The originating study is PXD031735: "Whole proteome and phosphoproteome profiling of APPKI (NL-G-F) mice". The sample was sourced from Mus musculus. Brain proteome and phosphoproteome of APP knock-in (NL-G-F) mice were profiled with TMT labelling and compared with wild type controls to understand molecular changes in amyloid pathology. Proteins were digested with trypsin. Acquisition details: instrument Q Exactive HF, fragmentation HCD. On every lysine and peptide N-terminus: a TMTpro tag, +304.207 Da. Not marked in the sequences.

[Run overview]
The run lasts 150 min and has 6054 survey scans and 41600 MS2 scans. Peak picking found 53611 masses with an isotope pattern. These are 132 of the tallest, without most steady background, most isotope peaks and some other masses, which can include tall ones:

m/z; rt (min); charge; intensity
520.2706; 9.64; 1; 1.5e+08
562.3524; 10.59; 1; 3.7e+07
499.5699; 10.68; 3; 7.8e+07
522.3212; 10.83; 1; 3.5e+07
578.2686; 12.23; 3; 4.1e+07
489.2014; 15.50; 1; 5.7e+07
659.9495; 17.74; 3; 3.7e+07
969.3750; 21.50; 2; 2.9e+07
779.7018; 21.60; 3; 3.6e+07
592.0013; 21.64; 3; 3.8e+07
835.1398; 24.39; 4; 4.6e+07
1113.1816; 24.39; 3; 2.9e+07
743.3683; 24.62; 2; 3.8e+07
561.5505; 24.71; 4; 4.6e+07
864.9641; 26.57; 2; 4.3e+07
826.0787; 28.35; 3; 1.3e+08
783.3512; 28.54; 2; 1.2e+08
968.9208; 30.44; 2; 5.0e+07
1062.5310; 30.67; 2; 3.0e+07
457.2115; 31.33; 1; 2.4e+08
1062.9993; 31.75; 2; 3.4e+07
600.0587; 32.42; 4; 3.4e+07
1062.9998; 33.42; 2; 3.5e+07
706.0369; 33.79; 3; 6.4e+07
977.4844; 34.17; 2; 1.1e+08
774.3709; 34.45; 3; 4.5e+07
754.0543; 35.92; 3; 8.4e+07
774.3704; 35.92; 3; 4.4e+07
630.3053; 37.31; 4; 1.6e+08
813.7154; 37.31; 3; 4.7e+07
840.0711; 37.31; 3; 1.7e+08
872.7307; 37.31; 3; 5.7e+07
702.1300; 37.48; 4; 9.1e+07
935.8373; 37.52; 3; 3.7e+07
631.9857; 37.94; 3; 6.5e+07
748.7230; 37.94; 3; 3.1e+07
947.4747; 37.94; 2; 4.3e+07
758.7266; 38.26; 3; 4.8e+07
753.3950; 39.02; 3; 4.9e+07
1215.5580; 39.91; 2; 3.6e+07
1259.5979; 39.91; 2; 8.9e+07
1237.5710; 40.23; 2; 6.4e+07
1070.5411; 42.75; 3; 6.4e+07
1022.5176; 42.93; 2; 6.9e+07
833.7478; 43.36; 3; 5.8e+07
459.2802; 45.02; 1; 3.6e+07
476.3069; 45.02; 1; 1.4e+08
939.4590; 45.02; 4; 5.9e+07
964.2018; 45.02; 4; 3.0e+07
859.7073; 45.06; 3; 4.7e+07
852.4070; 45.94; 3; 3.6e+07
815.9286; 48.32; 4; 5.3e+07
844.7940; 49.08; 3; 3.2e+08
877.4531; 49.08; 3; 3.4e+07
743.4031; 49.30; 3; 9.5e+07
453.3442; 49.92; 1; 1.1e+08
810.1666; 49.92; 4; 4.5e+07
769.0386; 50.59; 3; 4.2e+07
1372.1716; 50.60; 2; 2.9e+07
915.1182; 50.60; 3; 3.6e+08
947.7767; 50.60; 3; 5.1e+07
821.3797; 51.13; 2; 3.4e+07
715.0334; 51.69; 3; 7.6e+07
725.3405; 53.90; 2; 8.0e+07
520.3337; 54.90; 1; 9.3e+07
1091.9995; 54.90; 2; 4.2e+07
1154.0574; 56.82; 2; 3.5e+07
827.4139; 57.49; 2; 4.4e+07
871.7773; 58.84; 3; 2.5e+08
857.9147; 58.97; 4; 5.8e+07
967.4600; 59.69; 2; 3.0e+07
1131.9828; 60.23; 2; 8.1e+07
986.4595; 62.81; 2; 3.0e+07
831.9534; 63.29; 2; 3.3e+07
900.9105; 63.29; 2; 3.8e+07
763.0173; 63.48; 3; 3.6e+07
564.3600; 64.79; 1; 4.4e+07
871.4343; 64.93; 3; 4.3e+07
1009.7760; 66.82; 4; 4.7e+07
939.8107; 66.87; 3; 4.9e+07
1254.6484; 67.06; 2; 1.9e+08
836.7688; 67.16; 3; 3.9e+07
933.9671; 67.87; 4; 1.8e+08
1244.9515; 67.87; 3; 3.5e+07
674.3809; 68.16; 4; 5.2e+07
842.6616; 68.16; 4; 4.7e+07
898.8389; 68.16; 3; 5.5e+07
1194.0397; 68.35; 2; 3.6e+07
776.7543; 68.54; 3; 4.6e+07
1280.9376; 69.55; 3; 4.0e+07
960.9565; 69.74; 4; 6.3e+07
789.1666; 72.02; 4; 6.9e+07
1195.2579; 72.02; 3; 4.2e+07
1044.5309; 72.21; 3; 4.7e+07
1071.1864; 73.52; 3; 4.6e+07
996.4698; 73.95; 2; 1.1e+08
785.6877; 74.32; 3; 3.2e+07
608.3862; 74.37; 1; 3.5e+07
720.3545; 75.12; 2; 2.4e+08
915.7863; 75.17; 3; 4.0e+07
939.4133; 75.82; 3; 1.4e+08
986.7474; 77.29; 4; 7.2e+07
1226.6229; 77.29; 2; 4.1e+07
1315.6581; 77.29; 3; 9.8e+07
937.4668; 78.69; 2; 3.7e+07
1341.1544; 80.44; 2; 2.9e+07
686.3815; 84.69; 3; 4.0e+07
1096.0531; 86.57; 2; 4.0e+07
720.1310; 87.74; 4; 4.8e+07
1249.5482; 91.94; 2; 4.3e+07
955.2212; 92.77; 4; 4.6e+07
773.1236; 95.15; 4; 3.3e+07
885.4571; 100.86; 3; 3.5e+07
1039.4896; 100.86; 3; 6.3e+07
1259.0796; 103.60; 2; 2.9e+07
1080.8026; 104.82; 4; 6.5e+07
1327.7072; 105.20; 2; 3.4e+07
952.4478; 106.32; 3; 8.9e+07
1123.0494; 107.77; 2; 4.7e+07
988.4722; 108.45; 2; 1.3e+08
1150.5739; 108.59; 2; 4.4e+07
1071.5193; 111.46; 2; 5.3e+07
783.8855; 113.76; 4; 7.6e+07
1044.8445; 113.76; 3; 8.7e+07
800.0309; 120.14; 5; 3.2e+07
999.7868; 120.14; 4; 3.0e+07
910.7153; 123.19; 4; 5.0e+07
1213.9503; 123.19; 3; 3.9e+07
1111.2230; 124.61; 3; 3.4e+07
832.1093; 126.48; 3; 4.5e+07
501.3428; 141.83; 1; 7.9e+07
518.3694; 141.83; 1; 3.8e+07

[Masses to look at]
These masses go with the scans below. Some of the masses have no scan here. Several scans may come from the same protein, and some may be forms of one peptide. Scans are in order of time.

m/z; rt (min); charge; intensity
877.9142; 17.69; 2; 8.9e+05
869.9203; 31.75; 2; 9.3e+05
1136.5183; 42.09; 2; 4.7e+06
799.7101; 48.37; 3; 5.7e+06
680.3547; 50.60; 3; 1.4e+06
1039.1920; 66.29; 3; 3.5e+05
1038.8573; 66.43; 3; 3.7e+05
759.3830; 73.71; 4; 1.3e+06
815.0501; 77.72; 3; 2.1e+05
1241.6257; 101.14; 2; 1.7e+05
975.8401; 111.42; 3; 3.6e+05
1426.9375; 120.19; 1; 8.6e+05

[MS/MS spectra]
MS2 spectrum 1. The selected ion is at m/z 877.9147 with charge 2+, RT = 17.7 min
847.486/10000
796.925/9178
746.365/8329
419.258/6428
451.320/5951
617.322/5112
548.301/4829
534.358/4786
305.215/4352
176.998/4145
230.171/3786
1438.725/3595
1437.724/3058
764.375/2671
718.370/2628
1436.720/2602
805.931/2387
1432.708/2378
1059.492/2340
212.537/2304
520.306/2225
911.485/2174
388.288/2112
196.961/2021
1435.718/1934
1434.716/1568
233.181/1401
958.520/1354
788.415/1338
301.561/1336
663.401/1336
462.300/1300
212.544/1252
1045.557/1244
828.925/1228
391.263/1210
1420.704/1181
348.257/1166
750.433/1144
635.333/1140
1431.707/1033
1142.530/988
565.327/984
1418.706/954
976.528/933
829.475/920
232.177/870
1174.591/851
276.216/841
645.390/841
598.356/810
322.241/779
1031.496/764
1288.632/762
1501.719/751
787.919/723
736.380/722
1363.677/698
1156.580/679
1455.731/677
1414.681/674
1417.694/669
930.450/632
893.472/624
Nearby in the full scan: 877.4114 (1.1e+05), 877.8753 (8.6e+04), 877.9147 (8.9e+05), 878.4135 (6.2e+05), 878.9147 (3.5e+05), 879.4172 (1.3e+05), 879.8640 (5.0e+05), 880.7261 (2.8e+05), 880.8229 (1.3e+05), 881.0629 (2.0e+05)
Suggested sequence: NESEPS(+79.97)EM(+15.99)K
Confidence in the match: 80%
Also possible: NES(+79.97)EPSEM(+15.99)K (prob. 20%)
Annotated peaks for the first candidate: 451.320 (y1 +K), 598.356 (y2 +M(+15.99)), 419.258 (b1 +N), 548.301 (b2 +E), 635.333 (b3 +S), 764.375 (b4 +E), 534.358 (y2-CH4SO), 663.401 (y3-CH4SO), 893.472 (y5-H3PO4), 617.322 (b3-H2O), 746.365 (b4-H2O), 930.450 (b6-H3PO4), 1059.492 (b7-H3PO4), 391.263 (a1), 520.306 (a2), 736.380 (a4), 828.925 (precursor-H3PO4^2), 305.215 (intact tag)

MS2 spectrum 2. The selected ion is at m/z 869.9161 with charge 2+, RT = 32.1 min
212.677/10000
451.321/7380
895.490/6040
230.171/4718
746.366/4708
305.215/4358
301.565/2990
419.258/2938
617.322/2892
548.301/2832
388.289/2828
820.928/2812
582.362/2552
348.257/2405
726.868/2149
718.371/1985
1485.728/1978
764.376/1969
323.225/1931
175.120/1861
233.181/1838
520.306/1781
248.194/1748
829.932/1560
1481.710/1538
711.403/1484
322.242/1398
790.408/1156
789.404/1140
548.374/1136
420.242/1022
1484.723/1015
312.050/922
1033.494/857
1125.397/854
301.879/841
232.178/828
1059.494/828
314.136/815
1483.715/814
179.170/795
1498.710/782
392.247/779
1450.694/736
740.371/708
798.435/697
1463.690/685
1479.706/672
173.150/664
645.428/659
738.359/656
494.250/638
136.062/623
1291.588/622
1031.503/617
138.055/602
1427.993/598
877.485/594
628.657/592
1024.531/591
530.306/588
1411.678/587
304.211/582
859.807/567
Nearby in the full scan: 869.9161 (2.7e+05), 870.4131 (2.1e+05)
Suggested sequence: NES(+79.97)EPSEMK
Confidence in the match: 99%
Annotated peaks: 451.321 (y1 +K), 582.362 (y2 +M), 711.403 (y3 +E), 798.435 (y4 +S), 895.490 (y5 +P), 1024.531 (y6 +E), 419.258 (b1 +N), 548.301 (b2 +E), 877.485 (y5-H2O), 617.322 (b3-H3PO4), 746.366 (b4-H3PO4), 1059.494 (b7-H3PO4), 520.306 (a2), 820.928 (precursor-H3PO4^2), 314.136 (int(EPS)), 305.215 (intact tag)

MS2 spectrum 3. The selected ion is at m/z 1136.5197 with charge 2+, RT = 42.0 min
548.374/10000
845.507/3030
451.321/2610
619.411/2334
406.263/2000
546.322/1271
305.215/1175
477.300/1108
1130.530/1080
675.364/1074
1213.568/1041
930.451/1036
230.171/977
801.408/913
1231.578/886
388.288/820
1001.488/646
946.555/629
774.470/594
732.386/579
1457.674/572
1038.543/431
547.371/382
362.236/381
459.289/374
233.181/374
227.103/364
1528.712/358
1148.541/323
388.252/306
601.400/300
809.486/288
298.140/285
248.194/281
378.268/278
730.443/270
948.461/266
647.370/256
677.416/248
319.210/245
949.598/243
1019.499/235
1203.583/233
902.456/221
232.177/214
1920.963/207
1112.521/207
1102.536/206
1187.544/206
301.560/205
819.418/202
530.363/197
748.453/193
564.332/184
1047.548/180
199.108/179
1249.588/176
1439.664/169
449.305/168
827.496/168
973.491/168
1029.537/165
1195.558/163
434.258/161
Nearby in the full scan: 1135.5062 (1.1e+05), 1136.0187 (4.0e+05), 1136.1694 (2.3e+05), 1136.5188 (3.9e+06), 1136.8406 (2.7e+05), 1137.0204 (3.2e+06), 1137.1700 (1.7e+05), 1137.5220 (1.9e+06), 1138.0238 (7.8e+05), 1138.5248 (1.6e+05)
Suggested sequence: TAS(+79.97)EGSEAET(+79.97)PEAPK
Confidence in the match: 80%
Also possible: TASEGS(+79.97)EAET(+79.97)PEAPK (prob. 15%)
Annotated peaks for the first candidate: 451.321 (y1 +K), 548.374 (y2 +P), 619.411 (y3 +A), 748.453 (y4 +E), 845.507 (y5 +P), 406.263 (b1 +T), 477.300 (b2 +A), 530.363 (y2-H2O), 601.400 (y3-H2O), 730.443 (y4-H2O), 827.496 (y5-H2O), 459.289 (b2-H2O), 546.322 (b3-H3PO4), 675.364 (b4-H3PO4), 732.386 (b5-H3PO4), 819.418 (b6-H3PO4), 948.461 (b7-H3PO4), 1019.499 (b8-H3PO4), 1148.541 (b9-H3PO4), 378.268 (a1), 449.305 (a2), 199.108 (int(PE-CO)), 227.103 (int(PE)), 298.140 (int(PEA)), 305.215 (intact tag)

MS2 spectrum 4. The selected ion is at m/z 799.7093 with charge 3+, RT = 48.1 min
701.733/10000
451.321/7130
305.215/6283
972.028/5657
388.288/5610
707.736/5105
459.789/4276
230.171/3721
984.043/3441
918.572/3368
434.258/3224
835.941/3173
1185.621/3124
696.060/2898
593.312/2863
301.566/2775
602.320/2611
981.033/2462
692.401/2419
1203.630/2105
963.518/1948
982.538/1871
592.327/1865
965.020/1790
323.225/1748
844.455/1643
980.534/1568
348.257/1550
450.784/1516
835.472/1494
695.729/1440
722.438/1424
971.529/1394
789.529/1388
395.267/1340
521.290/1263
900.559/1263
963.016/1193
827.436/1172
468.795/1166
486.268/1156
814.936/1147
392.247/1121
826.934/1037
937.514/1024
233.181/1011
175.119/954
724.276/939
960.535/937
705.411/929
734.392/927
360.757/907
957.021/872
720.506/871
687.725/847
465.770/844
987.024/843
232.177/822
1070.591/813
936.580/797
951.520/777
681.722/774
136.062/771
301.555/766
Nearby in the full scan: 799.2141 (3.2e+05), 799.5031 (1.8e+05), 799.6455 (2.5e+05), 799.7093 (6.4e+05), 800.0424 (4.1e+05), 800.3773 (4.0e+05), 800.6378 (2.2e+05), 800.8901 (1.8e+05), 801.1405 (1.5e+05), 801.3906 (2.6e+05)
Suggested sequence: ESALS(+79.97)RAS(+79.97)DES(+79.97)LRK
Confidence in the match: 35%
Annotated peaks: 451.321 (y1 +K), 720.506 (y3 +LR), 360.757 (y3^2), 434.258 (b1 +E), 521.290 (b2 +S), 592.327 (b3 +A), 705.411 (b4 +L), 789.529 (y4-H3PO4), 395.267 (y4-H3PO4^2), 918.572 (y5-H3PO4), 459.789 (y5-H3PO4^2), 465.770 (b6-H3PO4^2), 305.215 (intact tag)

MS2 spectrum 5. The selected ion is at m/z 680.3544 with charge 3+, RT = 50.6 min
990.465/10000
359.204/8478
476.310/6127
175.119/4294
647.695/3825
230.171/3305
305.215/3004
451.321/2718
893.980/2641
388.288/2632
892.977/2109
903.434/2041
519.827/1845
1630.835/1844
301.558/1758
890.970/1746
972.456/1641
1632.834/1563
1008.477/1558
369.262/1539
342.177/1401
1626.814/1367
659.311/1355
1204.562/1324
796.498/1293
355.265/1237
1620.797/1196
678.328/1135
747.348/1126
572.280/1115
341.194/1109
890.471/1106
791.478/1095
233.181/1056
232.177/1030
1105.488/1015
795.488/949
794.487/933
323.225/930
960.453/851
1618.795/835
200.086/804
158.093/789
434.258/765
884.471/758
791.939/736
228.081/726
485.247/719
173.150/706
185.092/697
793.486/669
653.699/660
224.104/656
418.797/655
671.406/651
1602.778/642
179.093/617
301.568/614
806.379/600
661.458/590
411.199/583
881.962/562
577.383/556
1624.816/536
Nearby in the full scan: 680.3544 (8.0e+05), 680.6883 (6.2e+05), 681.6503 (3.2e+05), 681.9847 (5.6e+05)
Suggested sequence: KVDSPFSSGS(+79.97)PSR
Confidence in the match: 95%
Annotated peaks: 175.119 (y1 +R), 359.204 (y3 +PS), 369.262 (b1^2 +K), 418.797 (b2^2 +V), 476.310 (b3^2 +D), 519.827 (b4^2 +S), 158.093 (y1-NH3), 341.194 (y3-H2O), 342.177 (y3-NH3), 485.247 (y5-H3PO4), 572.280 (y6-H3PO4), 659.311 (y7-H3PO4), 806.379 (y8-H3PO4), 903.434 (y9-H3PO4), 990.465 (y10-H3PO4), 1105.488 (y11-H3PO4), 1204.562 (y12-H3PO4), 791.939 (b10-H3PO4^2), 647.695 (precursor-H3PO4^3), 185.092 (int(SP)), 305.215 (intact tag)

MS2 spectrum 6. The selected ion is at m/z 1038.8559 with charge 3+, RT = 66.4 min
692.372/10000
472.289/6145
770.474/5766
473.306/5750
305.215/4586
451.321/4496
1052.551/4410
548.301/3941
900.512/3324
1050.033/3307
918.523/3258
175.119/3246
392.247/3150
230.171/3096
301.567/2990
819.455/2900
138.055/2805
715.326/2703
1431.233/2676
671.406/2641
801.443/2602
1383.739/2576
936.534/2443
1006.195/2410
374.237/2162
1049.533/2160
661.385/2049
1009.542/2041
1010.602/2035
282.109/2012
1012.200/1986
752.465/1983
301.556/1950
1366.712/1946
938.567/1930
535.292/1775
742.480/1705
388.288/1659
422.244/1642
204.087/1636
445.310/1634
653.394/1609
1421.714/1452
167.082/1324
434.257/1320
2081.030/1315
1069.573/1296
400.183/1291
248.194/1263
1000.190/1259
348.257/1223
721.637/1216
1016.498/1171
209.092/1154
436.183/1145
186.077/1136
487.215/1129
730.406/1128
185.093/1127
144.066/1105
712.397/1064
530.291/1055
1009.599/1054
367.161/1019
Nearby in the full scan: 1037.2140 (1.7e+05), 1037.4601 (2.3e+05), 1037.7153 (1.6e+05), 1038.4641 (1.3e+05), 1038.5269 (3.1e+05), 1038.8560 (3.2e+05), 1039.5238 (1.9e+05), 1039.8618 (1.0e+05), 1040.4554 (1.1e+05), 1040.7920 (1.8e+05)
Suggested sequence: SSS(+79.97)ISAVPSSQSLDSVQPEQSRPVTR with an M+1 precursor
Confidence in the match: 50%
Also possible: SSSIS(+79.97)AVPSSQSLDSVQPEQSRPVTR with an M+1 precursor (prob. 20%); SS(+79.97)SISAVPSSQSLDSVQPEQSRPVTR with an M+1 precursor (prob. 10%); S(+79.97)SSISAVPSSQSLDSVQPEQSRPVTR with an M+1 precursor (prob. 5%)
Annotated peaks for the first candidate: 175.119 (y1 +R), 472.289 (y4 +PVT), 422.244 (y7^2 +QSR), 1069.573 (y9 +PE), 535.292 (y9^2), 1383.739 (y12 +SVQ), 692.372 (y12^2), 1049.533 (y19^2), 392.247 (b1 +S), 1016.498 (b7), 1052.551 (y9-NH3), 1366.712 (y12-NH3), 2081.030 (y19-NH3), 548.301 (b3-H3PO4), 661.385 (b4-H3PO4), 819.455 (b6-H3PO4), 918.523 (b7-H3PO4), 400.183 (int(PSSQ)), 487.215 (int(PSSQS)), 305.215 (intact tag), 1050.033 (y19^2 13C)

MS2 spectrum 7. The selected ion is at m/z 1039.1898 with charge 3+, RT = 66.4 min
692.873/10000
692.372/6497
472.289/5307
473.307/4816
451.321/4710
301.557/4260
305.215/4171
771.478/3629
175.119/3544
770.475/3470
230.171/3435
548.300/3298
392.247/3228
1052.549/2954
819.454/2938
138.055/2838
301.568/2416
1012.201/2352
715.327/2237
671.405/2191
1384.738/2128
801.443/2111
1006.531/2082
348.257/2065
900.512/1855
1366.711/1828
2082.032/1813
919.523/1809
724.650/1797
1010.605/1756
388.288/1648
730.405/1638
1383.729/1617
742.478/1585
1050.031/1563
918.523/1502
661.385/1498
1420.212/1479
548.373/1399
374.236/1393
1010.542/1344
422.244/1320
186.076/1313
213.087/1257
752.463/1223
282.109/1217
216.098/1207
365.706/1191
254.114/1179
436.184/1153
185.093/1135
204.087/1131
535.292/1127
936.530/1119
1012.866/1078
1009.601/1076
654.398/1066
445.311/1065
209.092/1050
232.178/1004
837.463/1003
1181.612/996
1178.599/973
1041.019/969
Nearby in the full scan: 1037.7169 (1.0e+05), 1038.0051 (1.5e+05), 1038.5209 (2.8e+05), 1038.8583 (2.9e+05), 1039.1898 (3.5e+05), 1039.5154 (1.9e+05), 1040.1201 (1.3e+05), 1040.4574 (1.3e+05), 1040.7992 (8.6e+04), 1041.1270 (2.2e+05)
Suggested sequence: SSSISAVPS(+79.97)SQSLDSVQPEQSRPVTR with an M+2 precursor
Confidence in the match: 35%
Also possible: SSSISAVPSS(+79.97)QSLDSVQPEQSRPVTR with an M+2 precursor (prob. 25%); SSSISAVPSSQS(+79.97)LDSVQPEQSRPVTR with an M+2 precursor (prob. 20%)
Annotated peaks for the first candidate: 175.119 (y1 +R), 472.289 (y4 +PVT), 422.244 (y7^2 +QSR), 535.292 (y9^2 +PE), 1383.729 (y12 +SVQ), 692.372 (y12^2), 392.247 (b1 +S), 837.463 (b6), 936.530 (b7 +V), 1052.549 (y9-NH3), 1366.711 (y12-NH3), 548.300 (b3-H2O), 661.385 (b4-H2O), 819.454 (b6-H2O), 918.523 (b7-H2O), 305.215 (intact tag), 692.873 (y12^2 13C), 919.523 (b7-H2O 13C), 1384.738 (y12 13C)

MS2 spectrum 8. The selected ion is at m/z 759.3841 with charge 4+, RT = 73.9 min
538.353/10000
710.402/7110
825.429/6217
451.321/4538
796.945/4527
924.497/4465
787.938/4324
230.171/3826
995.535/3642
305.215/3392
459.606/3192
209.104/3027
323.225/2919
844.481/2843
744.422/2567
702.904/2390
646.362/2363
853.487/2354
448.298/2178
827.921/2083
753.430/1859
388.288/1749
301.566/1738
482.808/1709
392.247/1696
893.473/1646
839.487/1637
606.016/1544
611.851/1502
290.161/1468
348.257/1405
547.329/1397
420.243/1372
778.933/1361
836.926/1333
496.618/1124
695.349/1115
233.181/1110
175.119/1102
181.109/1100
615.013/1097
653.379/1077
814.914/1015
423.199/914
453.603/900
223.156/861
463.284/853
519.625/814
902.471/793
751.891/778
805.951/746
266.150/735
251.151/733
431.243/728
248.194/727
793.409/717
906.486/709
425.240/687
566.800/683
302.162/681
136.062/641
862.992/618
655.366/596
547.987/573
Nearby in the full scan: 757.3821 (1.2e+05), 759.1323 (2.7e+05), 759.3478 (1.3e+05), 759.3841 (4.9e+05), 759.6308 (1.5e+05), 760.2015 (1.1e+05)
Suggested sequence: SAKS(+79.97)EES(+79.97)LTSLHAVDGDSK with an M+1 precursor
Confidence in the match: 75%
Also possible: SAKS(+79.97)EESLTS(+79.97)LHAVDGDSK with an M+1 precursor (prob. 15%); SAKS(+79.97)EESLT(+79.97)SLHAVDGDSK with an M+1 precursor (prob. 10%)
Annotated peaks for the first candidate: 451.321 (y1 +K), 538.353 (y2 +S), 653.379 (y3 +D), 710.402 (y4 +G), 825.429 (y5 +D), 924.497 (y6 +V), 995.535 (y7 +A), 566.800 (y8^2 +H), 392.247 (b1 +S), 463.284 (b2 +A), 448.298 (b3^2 +K), 906.486 (y6-H2O), 482.808 (b4-H3PO4^2), 547.329 (b5-H3PO4^2), 611.851 (b6-H3PO4^2), 695.349 (b7-H3PO4^2), 751.891 (b8-H3PO4^2), 902.471 (b11-H3PO4^2), 181.109 (int(HA-CO)), 209.104 (int(HA)), 223.156 (int(LH-CO)), 251.151 (int(LH)), 423.199 (int(HAVD)), 305.215 (intact tag)

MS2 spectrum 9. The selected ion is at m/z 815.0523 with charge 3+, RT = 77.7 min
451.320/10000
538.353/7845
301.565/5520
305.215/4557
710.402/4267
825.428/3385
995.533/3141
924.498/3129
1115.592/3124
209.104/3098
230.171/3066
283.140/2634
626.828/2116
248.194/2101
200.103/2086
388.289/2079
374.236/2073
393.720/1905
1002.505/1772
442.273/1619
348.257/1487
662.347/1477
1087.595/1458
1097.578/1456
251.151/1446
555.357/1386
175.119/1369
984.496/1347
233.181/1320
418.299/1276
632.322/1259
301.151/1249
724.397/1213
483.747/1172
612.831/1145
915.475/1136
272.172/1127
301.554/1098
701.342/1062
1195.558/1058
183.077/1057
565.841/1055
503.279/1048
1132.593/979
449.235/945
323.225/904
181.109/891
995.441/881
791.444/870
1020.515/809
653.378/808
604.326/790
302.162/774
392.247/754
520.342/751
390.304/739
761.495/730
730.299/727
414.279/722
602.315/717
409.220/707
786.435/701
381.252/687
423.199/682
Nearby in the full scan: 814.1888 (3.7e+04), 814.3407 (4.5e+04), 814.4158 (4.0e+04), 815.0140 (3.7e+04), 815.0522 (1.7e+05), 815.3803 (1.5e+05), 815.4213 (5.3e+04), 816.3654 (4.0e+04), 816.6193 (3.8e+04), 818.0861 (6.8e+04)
Suggested sequence: S(+79.97)EES(+79.97)LTSLHAVDGDSK
Confidence in the match: 45%
Also possible: S(+79.97)EESLT(+79.97)SLHAVDGDSK (prob. 25%); S(+79.97)EESLTS(+79.97)LHAVDGDSK (prob. 25%)
Annotated peaks for the first candidate: 451.320 (y1 +K), 538.353 (y2 +S), 653.378 (y3 +D), 710.402 (y4 +G), 825.428 (y5 +D), 924.498 (y6 +V), 995.533 (y7 +A), 1132.593 (y8 +H), 730.299 (b3 +S(+79.97)EE), 520.342 (y2-H2O), 503.279 (b2-H3PO4), 632.322 (b3-H3PO4), 409.220 (int(SLHA)), 423.199 (int(HAVD)), 305.215 (intact tag)

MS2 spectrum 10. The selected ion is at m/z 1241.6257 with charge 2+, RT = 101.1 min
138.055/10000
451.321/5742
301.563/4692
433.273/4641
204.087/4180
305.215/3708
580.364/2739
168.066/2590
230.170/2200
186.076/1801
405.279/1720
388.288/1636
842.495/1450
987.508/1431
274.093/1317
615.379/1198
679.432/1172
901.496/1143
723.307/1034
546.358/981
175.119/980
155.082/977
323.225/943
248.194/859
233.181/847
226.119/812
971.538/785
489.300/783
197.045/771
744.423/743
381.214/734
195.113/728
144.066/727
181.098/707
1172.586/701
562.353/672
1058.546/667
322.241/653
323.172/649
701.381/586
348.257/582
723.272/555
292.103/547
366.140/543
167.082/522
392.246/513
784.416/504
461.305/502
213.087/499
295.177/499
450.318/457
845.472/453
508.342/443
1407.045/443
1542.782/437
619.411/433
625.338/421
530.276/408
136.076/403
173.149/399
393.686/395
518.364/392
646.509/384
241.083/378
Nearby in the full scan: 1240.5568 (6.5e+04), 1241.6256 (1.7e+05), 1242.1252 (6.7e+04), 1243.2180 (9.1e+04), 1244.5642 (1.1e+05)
Suggested sequence: QLS(+79.97)EENANLQEYVEK
Confidence in the match: 99%
Annotated peaks: 451.321 (y1 +K), 580.364 (y2 +E), 679.432 (y3 +V), 842.495 (y4 +Y), 971.538 (y5 +E), 433.273 (b1 +Q), 546.358 (b2 +L), 562.353 (y2-H2O), 615.379 (b3-H3PO4), 744.423 (b4-H3PO4), 987.508 (b6-H3PO4), 1058.546 (b7-H3PO4), 1172.586 (b8-H3PO4), 1542.782 (b11-H3PO4), 405.279 (a1), 518.364 (a2), 136.076 (Y immonium), 305.215 (intact tag)

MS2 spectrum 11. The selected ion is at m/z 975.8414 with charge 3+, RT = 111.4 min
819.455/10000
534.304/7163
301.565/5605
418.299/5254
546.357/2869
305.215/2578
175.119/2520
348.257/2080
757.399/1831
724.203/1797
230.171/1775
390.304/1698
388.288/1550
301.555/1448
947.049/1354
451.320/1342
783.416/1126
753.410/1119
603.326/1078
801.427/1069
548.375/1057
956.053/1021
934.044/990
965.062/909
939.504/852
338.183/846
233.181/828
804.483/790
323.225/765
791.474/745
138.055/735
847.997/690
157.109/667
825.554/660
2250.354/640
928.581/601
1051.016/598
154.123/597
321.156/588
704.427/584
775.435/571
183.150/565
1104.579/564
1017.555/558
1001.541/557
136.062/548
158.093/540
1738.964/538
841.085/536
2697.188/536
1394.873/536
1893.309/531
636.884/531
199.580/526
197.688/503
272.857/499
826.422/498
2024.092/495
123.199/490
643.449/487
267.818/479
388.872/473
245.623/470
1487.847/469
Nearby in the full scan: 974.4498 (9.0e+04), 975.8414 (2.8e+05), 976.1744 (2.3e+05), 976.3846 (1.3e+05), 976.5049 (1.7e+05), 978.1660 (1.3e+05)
Suggested sequence: LQTGDPTSPIKLS(+79.97)PTS(+79.97)PVYR
Confidence in the match: 75%
Also possible: LQTGDPTS(+79.97)PIKLSPTS(+79.97)PVYR (prob. 20%)
Annotated peaks for the first candidate: 175.119 (y1 +R), 338.183 (y2 +Y), 534.304 (y4 +PV), 418.299 (b1 +L), 546.357 (b2 +Q), 704.427 (b4 +TG), 819.455 (b5 +D), 1017.555 (b7 +PT), 1104.579 (b8 +S), 157.109 (y1-H2O), 158.093 (y1-NH3), 321.156 (y2-NH3), 603.326 (y5-H3PO4), 965.062 (b13-H3PO4^2), 390.304 (a1), 643.449 (int(PIK)), 928.581 (int(PTSPIK)), 305.215 (intact tag)

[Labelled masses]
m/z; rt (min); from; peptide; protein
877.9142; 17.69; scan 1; NESEPS(+79.97)EM(+15.99)K (site uncertain); Arhgap32
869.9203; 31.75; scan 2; NES(+79.97)EPSEMK; Arhgap32
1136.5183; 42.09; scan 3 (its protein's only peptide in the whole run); TAS(+79.97)EGSEAET(+79.97)PEAPK (site uncertain); Larp7 (rests on one peptide)
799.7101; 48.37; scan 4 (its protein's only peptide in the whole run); ESALS(+79.97)RAS(+79.97)DES(+79.97)LRK (only a guess); Slc20a2, if the peptide is right (rests on one peptide)
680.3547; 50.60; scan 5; KVDSPFSSGS(+79.97)PSR; Prkag2
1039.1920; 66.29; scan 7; SSSISAVPS(+79.97)SQSLDSVQPEQSRPVTR with an M+2 precursor (only a guess); Mtus2, if the peptide is right
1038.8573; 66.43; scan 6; SSS(+79.97)ISAVPSSQSLDSVQPEQSRPVTR with an M+1 precursor (site uncertain); Mtus2
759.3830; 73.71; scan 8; SAKS(+79.97)EES(+79.97)LTSLHAVDGDSK with an M+1 precursor (site uncertain); Arhgap32
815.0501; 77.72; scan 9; S(+79.97)EES(+79.97)LTSLHAVDGDSK (site uncertain); Arhgap32
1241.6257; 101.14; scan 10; QLS(+79.97)EENANLQEYVEK; Mtus2
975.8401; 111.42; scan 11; LQTGDPTSPIKLS(+79.97)PTS(+79.97)PVYR (site uncertain); Mtus2
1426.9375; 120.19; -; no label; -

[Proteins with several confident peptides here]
- Scans 1, 2, 8 and 9: 3 peptides of Rho GTPase-activating protein 32 (Arhgap32, Q811P8). These scans cover residues 680-688 and 703-721 of its 2089 residues.
- Scans 6, 10 and 11: 3 peptides of Microtubule-associated tumor suppressor candidate 2 homolog (Mtus2, Q3UHD3). These scans cover residues 841-866, 1284-1298 and 1317-1336 of its 1353 residues. Scan 7 may belong here too.